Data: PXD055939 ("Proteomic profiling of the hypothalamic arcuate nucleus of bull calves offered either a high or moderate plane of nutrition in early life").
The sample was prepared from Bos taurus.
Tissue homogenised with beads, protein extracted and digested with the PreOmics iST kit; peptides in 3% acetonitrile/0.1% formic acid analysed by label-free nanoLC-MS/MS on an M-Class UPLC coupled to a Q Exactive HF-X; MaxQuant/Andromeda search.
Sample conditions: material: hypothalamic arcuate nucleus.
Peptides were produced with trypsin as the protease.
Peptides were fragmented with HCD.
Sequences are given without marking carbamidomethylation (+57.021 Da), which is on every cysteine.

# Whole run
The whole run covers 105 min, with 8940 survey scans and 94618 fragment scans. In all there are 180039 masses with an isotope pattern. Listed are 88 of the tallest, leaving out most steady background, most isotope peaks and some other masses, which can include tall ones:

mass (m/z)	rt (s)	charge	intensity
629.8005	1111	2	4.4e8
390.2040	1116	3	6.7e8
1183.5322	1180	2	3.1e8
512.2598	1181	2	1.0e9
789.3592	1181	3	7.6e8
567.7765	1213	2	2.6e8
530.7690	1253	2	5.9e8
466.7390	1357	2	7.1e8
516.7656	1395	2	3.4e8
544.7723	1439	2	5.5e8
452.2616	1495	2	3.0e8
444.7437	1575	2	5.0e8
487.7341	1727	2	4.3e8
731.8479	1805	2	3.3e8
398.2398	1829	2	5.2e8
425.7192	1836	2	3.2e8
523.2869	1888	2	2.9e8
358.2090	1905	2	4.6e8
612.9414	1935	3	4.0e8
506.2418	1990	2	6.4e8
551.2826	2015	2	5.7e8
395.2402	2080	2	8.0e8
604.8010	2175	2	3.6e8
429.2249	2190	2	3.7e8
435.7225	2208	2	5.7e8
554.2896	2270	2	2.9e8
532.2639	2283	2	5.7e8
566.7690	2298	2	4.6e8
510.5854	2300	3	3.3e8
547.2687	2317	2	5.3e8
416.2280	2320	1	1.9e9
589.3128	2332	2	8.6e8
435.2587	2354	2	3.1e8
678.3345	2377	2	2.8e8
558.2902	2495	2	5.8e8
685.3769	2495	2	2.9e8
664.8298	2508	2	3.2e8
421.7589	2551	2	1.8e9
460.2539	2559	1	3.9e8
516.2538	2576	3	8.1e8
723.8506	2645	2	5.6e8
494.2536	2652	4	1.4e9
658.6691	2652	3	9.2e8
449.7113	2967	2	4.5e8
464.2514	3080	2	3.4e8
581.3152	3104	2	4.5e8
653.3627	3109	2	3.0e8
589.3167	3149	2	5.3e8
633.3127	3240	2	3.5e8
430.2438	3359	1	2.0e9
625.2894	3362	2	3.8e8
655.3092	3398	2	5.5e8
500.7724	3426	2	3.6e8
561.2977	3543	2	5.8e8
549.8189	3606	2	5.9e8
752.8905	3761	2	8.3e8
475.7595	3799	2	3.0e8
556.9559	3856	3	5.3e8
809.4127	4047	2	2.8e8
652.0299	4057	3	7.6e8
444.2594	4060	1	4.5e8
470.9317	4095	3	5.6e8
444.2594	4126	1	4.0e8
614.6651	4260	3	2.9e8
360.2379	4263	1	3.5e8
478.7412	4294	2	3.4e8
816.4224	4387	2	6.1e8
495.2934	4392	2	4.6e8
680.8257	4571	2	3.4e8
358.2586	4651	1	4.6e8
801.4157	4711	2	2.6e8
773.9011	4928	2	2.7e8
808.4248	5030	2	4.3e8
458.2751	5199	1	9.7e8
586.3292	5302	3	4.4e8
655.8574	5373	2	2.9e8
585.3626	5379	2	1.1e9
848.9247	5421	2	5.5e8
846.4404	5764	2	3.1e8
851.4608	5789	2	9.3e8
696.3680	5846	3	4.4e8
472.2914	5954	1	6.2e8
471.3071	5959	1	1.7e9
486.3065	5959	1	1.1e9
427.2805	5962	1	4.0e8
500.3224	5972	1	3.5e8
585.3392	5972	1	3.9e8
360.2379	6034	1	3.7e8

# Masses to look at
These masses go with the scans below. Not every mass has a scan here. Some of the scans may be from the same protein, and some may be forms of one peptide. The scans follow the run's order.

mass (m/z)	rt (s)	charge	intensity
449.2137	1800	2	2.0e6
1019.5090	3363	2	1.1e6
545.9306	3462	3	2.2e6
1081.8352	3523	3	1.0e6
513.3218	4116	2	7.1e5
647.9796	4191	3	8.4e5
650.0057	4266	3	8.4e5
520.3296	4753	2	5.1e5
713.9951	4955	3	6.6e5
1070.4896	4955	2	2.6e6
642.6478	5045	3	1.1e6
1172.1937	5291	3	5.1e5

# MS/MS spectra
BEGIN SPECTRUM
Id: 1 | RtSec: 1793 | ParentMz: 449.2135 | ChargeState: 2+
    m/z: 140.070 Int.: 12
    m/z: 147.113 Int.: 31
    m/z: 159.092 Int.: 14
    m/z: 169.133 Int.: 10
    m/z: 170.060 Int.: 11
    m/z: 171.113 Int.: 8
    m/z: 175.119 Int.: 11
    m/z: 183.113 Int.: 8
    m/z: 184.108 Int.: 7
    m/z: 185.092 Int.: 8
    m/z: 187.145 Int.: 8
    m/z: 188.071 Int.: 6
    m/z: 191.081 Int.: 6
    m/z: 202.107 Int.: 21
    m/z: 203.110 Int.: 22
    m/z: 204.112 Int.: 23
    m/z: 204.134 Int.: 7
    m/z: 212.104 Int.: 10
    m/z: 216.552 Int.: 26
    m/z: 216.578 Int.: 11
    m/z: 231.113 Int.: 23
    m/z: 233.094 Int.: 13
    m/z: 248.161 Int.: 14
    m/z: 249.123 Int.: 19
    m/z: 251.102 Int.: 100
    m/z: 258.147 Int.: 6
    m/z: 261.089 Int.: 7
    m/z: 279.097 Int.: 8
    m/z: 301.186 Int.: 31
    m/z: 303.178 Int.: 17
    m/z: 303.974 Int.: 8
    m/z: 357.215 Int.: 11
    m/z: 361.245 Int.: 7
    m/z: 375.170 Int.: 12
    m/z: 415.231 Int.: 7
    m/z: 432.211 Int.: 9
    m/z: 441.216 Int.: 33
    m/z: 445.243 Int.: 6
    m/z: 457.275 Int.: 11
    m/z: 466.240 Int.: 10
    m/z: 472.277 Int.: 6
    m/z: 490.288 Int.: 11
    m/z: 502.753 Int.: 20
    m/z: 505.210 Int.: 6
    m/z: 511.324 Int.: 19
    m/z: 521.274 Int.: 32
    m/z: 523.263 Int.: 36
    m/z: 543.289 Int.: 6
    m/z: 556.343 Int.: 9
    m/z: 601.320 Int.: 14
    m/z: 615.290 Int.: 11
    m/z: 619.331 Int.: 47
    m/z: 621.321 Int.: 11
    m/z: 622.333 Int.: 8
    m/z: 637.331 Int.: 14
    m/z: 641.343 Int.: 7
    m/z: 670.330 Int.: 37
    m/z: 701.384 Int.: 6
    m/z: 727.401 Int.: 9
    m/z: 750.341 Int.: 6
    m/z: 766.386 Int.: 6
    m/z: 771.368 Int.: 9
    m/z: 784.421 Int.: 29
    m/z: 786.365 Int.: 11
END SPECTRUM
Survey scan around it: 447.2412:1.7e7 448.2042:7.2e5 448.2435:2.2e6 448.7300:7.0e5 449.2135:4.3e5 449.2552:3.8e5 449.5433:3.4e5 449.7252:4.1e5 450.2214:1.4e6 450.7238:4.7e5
Assignments: 251.102 a2 | 619.331 y5 | 147.113 y1 | 601.320 y5-H2O | 248.161 y2 | 490.288 y4 | 279.097 b2 | 261.089 b2-H2O | 361.245 y3 | 472.277 y4-H2O
Best hit: DYEELTK (confidence 98%)
Source protein: Protein sel-1 homolog 1 (SEL1L, F1MGJ5)
Likely also present: IGSEPLPGK (2+), giving 171.113 b2 | 204.134 y2 | 258.147 b3 | 301.186 y3 | 511.324 y5 | 727.401 y7 | 784.421 y8

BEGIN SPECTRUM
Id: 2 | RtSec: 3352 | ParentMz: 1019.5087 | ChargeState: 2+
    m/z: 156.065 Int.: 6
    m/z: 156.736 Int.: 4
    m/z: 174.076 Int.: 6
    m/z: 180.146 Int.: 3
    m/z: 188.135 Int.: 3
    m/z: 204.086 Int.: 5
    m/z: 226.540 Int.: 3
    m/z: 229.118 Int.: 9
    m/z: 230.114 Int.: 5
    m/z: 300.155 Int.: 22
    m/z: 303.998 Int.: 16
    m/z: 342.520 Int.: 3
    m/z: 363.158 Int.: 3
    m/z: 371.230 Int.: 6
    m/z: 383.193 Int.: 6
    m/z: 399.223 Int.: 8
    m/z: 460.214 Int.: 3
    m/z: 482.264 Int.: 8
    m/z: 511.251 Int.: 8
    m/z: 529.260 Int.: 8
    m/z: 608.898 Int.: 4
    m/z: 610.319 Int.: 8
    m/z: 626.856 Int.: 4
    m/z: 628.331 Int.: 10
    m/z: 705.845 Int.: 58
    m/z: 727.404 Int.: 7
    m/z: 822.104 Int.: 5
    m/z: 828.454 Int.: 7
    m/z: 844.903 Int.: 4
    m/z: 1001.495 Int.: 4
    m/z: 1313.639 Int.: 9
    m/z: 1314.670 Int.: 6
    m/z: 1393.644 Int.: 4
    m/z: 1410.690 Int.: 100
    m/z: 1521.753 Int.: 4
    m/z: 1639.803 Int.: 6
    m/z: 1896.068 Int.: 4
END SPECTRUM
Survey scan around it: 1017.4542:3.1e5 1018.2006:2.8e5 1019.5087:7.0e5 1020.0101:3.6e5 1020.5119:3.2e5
Assignments: 1410.690 y13 | 705.845 y13 2+ | 300.155 b3 | 628.331 b6 | 1313.639 y12 | 229.118 b2 | 610.319 b6-H2O | 399.223 b4 | 482.264 b5-H2O | 828.454 y7 | 727.404 y6 | 371.230 a4 | 1639.803 y15 | 230.114 int. TQ | 1393.644 y13-NH3
Best hit: VEAVTQPPSADDTPEVLNR (confidence 90%)
Source protein: Phosphatidate cytidylyltransferase 2 (CDS2, A0JNC1)

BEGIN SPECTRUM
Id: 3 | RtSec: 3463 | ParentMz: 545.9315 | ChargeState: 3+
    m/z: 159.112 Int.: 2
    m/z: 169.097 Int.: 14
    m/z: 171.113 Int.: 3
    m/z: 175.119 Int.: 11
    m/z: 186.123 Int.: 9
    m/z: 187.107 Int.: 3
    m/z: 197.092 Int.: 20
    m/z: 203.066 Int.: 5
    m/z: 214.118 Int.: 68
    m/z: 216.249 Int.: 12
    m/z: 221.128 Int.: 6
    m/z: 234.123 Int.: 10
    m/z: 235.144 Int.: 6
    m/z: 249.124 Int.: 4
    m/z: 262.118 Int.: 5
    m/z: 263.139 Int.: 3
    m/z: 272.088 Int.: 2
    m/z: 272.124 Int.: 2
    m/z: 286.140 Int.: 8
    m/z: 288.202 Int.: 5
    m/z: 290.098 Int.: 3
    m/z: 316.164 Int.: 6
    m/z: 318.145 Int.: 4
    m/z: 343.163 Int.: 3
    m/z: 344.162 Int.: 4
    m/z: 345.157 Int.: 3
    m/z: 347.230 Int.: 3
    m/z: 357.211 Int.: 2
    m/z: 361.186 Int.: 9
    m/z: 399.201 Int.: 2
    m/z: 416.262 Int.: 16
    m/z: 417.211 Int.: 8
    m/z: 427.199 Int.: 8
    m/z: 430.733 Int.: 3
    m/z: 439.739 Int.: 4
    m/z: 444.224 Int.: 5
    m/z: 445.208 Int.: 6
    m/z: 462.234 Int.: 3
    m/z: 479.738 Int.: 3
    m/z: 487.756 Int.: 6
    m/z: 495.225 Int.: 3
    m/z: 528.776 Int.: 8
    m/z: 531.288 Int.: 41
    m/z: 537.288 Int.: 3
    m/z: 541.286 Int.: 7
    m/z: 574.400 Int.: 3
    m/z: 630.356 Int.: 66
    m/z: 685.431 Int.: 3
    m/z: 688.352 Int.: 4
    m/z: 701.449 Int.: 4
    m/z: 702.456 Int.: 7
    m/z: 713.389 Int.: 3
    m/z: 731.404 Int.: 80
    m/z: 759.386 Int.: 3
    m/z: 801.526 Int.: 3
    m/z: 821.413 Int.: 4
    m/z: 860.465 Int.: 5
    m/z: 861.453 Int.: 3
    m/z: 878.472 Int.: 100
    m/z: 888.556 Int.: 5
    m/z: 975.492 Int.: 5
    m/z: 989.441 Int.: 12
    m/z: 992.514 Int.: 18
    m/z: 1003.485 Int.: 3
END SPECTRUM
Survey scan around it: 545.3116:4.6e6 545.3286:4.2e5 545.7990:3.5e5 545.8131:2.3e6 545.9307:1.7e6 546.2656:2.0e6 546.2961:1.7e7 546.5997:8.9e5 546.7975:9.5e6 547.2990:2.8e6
Assignments: -
Best hit: unknown
A peptide near this m/z would explain some peaks: VNFTVDQIR (2+), giving 175.119 y1 | 214.118 b2 | 288.202 y2 | 361.186 b3 | 416.262 y3 | 462.234 b4 | 531.288 y4 | 630.356 y5 | 731.404 y6 | 878.472 y7 | 992.514 y8

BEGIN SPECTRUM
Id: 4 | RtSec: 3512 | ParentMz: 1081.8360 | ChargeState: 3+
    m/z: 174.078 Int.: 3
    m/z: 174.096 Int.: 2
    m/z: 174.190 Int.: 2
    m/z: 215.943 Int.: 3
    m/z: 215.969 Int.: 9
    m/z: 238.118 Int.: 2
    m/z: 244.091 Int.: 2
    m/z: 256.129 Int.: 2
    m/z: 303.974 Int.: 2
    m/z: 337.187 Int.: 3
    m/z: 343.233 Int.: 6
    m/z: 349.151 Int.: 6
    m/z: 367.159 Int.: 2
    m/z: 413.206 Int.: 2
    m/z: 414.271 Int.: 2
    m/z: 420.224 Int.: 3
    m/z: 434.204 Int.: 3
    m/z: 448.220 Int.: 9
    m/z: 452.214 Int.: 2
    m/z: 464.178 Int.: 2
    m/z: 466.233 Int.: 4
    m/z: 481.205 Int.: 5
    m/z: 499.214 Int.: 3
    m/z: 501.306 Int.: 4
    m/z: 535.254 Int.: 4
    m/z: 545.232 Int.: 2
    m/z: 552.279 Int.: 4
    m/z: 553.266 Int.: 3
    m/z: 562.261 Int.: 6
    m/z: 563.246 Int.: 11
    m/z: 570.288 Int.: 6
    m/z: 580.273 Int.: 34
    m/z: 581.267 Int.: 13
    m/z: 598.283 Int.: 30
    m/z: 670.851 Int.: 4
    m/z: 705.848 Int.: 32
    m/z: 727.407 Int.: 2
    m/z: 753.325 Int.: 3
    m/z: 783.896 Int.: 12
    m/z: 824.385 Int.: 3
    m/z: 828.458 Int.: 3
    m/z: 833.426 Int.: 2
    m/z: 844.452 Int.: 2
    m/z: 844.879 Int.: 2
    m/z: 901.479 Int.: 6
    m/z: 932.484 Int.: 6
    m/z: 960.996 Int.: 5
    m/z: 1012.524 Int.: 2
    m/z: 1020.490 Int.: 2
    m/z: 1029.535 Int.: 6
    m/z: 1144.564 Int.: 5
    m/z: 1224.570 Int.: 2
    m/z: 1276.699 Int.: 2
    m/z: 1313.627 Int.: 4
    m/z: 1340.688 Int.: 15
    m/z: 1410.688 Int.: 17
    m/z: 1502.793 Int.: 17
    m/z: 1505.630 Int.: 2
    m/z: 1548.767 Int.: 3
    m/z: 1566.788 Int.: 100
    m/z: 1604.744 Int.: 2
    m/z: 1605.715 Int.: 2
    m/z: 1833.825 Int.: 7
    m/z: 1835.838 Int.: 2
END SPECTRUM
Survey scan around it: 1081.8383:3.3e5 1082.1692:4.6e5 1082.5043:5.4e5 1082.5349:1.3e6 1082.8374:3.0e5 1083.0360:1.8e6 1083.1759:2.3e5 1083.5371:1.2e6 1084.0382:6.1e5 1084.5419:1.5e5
Against scan 2, this peptide measures about 1205.48 Da heavier. Shared peaks include that scan's y6, y7, y12, y13 and y13 2+. Moved by the same mass: that scan's b3 to 1505.630 (b15 here), b6 to 1833.825 (b18 here).
Assignments: 705.848 y13 2+ | 1410.688 y13 | 1833.825 b18 | 1313.627 y12 | 501.306 y4 | 753.325 b15 2+ | 828.458 y7 | 727.407 y6 | 244.091 b3 | 844.879 b17-NH3 2+ | 1505.630 b15
Best hit: ADGETASDSESRVEAVTQPPSADDTPEVLNR (confidence 60%)
Source protein: Phosphatidate cytidylyltransferase 2 (CDS2, A0JNC1), if the peptide is right
Likely also present: DQGPTVPEPVDQGPM(ox)VSAPVK (2+), giving 343.233 y3 | 414.271 y4 | 499.214 b5 | 598.283 b6 | 901.479 y9 | 1029.535 y10 | 1144.564 y11 | 1340.688 y13 | 1566.788 y15

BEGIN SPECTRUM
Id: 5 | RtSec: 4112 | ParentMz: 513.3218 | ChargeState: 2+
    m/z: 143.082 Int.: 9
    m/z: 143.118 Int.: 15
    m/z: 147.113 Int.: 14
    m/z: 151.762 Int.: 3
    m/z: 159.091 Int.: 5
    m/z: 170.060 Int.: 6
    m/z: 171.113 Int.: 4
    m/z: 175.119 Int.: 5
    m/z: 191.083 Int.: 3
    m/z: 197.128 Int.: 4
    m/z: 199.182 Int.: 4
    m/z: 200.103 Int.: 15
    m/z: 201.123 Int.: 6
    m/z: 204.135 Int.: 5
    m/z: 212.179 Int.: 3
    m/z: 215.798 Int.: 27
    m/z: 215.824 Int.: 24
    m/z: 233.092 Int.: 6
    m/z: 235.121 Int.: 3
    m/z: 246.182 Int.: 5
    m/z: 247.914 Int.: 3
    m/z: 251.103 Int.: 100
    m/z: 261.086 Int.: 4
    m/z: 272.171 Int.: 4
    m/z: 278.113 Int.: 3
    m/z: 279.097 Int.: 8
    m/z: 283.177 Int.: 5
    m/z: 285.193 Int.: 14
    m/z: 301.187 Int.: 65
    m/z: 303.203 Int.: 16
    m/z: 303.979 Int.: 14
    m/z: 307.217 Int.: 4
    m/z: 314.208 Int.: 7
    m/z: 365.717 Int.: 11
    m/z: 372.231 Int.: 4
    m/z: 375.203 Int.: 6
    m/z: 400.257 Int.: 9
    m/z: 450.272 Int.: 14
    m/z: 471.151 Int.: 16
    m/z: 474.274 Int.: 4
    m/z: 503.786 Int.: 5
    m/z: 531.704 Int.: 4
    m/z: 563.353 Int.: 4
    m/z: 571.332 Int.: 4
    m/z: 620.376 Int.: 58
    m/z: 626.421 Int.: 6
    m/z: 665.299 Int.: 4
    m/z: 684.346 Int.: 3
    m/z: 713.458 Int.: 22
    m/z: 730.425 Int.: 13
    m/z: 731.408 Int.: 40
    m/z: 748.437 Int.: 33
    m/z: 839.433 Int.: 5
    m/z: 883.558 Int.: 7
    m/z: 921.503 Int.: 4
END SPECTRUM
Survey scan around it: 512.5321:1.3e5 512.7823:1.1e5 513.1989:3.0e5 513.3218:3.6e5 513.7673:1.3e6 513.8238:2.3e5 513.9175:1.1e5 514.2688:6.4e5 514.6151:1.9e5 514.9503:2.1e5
Assignments: 301.187 y3 | 713.458 y7 | 200.103 b3 | 147.113 y1 | 400.257 y4 | 143.082 b2 | 314.208 int. ISL | 883.558 y9 | 626.421 y6 | 204.135 y2 | 283.177 y3-H2O
Best hit: AAGISLIVPGK (confidence 99%)
Source protein: RAP1 GTPase activating protein (RAP1GAP, A0A3Q1MTG9)
Likely also present: DYQGLFGVK (2+), giving 246.182 y2 | 279.097 b2 | 303.203 y3 | 450.272 y4 | 563.353 y5 | 620.376 y6 | 748.437 y7

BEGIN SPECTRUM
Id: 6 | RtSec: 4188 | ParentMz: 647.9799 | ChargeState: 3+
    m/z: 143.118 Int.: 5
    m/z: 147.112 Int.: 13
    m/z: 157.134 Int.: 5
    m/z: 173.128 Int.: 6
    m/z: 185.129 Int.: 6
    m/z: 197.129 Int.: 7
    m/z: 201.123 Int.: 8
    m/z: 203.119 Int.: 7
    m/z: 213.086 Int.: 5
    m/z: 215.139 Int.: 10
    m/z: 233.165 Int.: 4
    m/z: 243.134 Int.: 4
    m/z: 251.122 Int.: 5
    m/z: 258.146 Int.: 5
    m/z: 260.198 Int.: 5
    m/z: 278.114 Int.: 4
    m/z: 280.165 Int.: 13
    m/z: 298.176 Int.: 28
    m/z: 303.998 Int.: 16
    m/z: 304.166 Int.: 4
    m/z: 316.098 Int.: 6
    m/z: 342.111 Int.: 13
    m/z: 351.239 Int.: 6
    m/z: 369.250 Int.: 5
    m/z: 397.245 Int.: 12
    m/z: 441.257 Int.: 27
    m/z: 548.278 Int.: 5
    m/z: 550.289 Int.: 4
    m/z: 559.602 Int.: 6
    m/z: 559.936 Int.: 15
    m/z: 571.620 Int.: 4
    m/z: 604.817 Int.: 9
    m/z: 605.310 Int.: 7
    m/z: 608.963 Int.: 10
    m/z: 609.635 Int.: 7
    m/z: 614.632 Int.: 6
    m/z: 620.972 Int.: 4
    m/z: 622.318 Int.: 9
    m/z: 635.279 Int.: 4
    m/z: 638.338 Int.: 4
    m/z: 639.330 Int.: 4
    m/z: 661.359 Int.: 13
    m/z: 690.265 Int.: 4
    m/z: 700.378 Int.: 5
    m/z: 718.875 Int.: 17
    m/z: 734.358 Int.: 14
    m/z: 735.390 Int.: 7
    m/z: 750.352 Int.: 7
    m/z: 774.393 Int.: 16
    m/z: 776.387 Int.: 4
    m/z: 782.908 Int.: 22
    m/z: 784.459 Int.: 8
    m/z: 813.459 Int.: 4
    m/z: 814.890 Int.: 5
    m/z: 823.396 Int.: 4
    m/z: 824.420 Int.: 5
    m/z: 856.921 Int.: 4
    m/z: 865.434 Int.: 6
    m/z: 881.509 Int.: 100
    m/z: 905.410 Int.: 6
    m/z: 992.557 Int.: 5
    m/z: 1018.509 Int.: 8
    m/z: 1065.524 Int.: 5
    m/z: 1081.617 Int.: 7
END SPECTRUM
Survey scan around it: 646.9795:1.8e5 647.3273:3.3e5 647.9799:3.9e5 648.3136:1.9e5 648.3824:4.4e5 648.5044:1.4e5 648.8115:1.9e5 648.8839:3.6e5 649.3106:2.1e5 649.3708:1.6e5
Assignments: 782.908 y13 2+ | 718.875 y12 2+ | 774.393 y13-NH3 2+ | 661.359 y11 2+ | 147.112 y1 | 604.817 y10 2+ | 622.318 y5-NH3 | 258.146 y2-H2O | 213.086 b2-H2O | 639.330 y5
Best hit: ETM(ox)QDLNDRLASYLEK (confidence 90%)
Source protein: KRT18 protein (KRT18, A6H7D3)

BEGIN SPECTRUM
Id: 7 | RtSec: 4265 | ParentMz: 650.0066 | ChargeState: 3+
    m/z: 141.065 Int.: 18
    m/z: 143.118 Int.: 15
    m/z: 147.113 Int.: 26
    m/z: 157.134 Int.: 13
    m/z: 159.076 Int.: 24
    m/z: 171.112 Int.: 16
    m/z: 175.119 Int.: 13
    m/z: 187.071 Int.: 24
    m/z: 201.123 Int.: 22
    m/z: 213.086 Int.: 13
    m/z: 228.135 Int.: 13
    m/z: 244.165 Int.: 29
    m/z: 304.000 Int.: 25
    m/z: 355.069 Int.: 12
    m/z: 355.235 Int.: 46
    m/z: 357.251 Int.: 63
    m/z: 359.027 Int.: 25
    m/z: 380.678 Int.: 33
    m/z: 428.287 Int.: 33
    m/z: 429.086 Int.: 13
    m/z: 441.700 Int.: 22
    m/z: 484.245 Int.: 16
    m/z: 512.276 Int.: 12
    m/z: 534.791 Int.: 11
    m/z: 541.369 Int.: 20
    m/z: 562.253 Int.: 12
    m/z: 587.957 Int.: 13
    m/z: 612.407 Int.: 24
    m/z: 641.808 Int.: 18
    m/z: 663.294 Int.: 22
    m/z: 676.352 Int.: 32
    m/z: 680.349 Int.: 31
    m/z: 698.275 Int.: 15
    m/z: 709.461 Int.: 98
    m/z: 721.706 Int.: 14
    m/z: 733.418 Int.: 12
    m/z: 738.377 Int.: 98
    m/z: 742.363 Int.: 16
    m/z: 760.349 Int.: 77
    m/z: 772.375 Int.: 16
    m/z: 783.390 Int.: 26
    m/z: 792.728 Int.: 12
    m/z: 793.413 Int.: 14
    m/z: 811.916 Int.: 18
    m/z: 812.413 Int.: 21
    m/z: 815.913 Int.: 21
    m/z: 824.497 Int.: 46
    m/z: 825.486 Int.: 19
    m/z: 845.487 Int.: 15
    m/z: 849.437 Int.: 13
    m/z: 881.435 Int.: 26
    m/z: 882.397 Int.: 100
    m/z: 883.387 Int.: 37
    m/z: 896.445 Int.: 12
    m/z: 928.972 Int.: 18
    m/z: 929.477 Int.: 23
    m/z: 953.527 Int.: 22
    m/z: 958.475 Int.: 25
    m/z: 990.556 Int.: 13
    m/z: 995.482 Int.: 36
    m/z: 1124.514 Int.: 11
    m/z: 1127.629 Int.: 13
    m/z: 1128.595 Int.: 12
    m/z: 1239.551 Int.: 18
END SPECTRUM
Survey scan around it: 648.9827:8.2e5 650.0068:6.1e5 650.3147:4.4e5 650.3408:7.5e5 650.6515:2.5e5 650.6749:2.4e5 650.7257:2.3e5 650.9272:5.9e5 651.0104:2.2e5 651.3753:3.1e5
Assignments: 882.397 b9 | 709.461 y7 | 357.251 y3 | 355.235 y7 2+ | 824.497 y8 | 995.482 b10 | 428.287 y4 | 244.165 a3 | 147.113 y1 | 612.407 y6 | 953.527 y9 | 441.700 b9 2+ | 541.369 y5 | 1239.551 b12 | 157.134 a2 | 1124.514 b11
Best hit: ALSHDGVSDLEDPALAPLK (confidence 99%)
Source protein: Gasdermin E (GSDME, E1BFC3)

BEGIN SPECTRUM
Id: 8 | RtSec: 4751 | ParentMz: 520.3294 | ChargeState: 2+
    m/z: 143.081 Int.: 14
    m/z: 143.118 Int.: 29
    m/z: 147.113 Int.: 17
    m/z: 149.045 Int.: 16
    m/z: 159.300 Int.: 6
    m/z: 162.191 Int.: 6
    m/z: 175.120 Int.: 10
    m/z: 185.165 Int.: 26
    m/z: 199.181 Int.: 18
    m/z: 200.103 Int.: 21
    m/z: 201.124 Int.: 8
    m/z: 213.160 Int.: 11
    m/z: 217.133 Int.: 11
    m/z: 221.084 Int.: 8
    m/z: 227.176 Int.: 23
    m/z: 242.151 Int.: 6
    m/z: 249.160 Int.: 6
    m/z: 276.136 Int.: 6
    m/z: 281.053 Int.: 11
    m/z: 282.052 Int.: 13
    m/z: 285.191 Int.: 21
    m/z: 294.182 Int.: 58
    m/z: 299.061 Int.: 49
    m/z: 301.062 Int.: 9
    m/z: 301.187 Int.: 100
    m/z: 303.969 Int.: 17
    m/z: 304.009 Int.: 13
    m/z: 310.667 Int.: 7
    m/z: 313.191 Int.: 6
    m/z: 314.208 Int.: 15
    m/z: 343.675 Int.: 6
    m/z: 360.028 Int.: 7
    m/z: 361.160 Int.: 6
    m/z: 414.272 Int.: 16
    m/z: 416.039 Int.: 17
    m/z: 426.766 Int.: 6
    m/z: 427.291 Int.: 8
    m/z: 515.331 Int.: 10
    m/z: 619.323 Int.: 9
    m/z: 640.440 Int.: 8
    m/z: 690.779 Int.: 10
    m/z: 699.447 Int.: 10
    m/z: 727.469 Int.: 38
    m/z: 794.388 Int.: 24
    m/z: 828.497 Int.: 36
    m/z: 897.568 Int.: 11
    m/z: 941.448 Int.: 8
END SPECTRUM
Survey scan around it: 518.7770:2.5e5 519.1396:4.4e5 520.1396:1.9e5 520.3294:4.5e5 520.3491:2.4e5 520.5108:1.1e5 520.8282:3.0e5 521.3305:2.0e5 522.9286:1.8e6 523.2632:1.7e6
Assignments: 301.187 y3 | 727.469 y7 | 200.103 b3 | 285.191 a4 | 147.113 y1 | 414.272 y4 | 314.208 int. ISL | 143.081 b2 | 897.568 y9 | 640.440 y6 | 427.291 int. ISLL | 313.191 b4 | 242.151 int. AGI
Best hit: AAGISLLIPGK (confidence 99%)
Source protein: a variant or close relative of RAP1 GTPase activating protein (RAP1GAP, A0A3Q1MTG9)

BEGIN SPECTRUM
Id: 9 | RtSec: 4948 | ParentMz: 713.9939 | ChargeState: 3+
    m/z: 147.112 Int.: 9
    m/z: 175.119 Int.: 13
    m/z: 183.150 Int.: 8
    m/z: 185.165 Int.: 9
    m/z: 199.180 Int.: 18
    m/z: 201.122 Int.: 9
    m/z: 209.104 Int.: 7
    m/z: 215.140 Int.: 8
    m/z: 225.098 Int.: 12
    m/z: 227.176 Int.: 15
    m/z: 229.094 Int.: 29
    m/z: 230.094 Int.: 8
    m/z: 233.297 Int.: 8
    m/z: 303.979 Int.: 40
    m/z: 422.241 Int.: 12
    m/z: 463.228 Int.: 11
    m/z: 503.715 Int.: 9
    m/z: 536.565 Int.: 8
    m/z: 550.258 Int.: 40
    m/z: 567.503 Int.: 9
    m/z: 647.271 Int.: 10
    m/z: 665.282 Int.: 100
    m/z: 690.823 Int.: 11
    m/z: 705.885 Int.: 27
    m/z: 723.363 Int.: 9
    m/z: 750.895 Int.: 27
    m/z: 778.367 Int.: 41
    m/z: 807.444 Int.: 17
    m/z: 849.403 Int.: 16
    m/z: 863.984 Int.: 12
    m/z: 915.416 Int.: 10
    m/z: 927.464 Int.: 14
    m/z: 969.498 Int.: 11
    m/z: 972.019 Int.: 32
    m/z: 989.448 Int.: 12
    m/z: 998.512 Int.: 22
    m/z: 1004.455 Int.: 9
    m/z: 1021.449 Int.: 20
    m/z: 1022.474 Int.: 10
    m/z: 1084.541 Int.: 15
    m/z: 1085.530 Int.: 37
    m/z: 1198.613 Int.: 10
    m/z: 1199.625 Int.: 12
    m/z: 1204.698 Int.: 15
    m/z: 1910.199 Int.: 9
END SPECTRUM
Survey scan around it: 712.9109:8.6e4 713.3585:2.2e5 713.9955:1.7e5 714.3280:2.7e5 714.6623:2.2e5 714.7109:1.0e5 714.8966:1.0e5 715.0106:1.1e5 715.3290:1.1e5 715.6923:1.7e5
Assignments: 665.282 y6 | 778.367 y7 | 550.258 y5 | 1021.449 y10 | 199.180 a2 | 849.403 y8 | 227.176 b2 | 175.119 y1 | 463.228 y4 | 647.271 y6-H2O
Best hit: LLEDGEDFSLGDALDSSNSR (confidence 90%)
Source protein: KRT18 protein (KRT18, A6H7D3)

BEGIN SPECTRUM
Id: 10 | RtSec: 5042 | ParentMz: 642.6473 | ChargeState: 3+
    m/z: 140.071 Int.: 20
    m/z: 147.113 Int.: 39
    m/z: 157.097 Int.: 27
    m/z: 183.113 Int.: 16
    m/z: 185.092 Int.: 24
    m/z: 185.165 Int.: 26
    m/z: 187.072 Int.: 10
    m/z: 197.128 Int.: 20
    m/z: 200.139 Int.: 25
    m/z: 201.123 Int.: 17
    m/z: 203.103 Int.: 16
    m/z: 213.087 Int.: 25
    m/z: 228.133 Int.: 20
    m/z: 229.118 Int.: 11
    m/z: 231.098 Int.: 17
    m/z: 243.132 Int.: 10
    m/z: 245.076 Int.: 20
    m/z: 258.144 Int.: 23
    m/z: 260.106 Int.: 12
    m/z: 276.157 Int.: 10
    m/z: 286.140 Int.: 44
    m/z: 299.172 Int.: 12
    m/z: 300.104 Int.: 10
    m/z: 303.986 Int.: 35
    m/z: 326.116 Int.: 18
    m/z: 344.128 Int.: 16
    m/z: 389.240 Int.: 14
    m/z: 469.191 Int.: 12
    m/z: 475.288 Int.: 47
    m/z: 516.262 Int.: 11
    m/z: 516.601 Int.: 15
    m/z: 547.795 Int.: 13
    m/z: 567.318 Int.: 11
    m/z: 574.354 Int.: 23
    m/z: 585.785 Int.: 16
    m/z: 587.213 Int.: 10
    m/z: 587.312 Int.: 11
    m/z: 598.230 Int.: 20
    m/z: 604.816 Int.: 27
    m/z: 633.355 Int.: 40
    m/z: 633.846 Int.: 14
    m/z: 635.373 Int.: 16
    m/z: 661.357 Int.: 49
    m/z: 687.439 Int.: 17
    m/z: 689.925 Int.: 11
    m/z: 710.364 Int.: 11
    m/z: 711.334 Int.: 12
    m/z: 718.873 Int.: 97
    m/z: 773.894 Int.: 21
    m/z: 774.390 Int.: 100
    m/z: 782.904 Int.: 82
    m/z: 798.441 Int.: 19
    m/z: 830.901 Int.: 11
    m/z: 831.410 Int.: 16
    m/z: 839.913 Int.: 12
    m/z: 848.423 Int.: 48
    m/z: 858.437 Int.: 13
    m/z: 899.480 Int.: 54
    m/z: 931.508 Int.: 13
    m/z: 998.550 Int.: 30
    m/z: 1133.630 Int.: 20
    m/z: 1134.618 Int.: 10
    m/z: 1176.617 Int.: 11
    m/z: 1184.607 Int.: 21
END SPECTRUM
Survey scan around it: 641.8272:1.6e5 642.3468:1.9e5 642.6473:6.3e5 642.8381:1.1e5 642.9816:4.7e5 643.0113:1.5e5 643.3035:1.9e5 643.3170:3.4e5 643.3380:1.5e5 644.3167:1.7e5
Compared with scan 6, the neutral mass is about 16.00 Da lighter. Shared peaks include scan 6's y1, y10 2+, y11 2+, y12 2+ and y13 2+.
Assignments: 774.390 y13-NH3 2+ | 718.873 y12 2+ | 782.904 y13 2+ | 661.357 y11 2+ | 848.423 y14 2+ | 147.113 y1 | 604.816 y10 2+ | 213.087 b2-H2O | 200.139 int. LN-CO | 258.144 y2-H2O | 773.894 y13-H2O 2+ | 228.133 int. LN | 201.123 int. DL-CO | 231.098 b2 | 344.128 b3-H2O | 203.103 a2 | 389.240 y3 | 547.795 y9 2+ | 260.106 int. MQ | 839.913 y14-NH3 2+ | 229.118 int. DL | 243.132 int. LE | 276.157 y2 | 587.213 b5-H2O
Best hit: ETMQDLNDRLASYLEK (confidence 99%)
Source protein: KRT18 protein (KRT18, A6H7D3)
Likely also present: VGEVTYVELFK (2+), giving 157.097 b2 | 286.140 b3 | 635.373 y5 | 798.441 y6 | 998.550 y8

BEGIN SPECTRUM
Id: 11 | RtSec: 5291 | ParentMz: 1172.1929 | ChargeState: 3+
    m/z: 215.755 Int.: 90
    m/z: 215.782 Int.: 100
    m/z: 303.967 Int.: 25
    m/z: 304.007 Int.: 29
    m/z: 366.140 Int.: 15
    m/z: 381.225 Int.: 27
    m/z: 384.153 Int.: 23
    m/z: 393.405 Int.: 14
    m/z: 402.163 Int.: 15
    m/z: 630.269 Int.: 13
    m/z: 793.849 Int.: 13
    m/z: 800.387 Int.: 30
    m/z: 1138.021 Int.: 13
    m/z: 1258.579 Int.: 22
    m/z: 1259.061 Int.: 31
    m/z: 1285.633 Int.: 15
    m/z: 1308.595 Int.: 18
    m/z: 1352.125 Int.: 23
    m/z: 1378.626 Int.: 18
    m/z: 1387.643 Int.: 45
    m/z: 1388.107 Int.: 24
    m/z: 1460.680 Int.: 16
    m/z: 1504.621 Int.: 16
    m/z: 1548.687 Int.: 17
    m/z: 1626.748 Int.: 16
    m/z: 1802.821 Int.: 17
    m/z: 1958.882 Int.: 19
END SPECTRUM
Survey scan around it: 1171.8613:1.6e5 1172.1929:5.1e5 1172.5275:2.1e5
Assignments: 800.387 y8 | 381.225 y3 | 1258.579 y25 2+ | 1958.882 y20 | 1378.626 y28-NH3 2+ | 1802.821 y18 | 1460.680 y29 2+ | 1626.748 y33 2+ | 1285.633 y13 | 402.163 b5-H2O
Best hit: SSSSASSFASVVEEAEGVDADDTGLESVSSSGTPHK as its M+1 isotope (confidence 60%)
Source protein: RAP1 GTPase activating protein (RAP1GAP, A0A3Q1MTG9), if the peptide is right

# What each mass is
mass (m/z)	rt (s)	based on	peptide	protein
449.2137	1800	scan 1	DYEELTK	SEL1L
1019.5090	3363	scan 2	VEAVTQPPSADDTPEVLNR	CDS2
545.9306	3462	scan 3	unassigned	-
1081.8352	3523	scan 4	ADGETASDSESRVEAVTQPPSADDTPEVLNR (uncertain)	CDS2, if the peptide is right
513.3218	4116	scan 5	AAGISLIVPGK	RAP1GAP
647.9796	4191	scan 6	ETM(ox)QDLNDRLASYLEK	KRT18
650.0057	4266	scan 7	ALSHDGVSDLEDPALAPLK	GSDME
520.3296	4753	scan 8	AAGISLLIPGK	a variant or close relative of RAP1GAP
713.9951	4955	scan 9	LLEDGEDFSLGDALDSSNSR	KRT18
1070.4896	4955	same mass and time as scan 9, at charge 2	LLEDGEDFSLGDALDSSNSR	KRT18
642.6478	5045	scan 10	ETMQDLNDRLASYLEK	KRT18
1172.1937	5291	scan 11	SSSSASSFASVVEEAEGVDADDTGLESVSSSGTPHK as its M+1 isotope (uncertain)	RAP1GAP, if the peptide is right

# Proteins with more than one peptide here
- Scans 5 and 8: 2 peptides of RAP1 GTPase activating protein (RAP1GAP, A0A3Q1MTG9) or of its close relatives. Scan 11 may belong here too.
- Scans 6, 9 and 10: 2 peptides of KRT18 protein (KRT18, A6H7D3). These scans cover residues 94-109 and 395-414 of its 442 residues.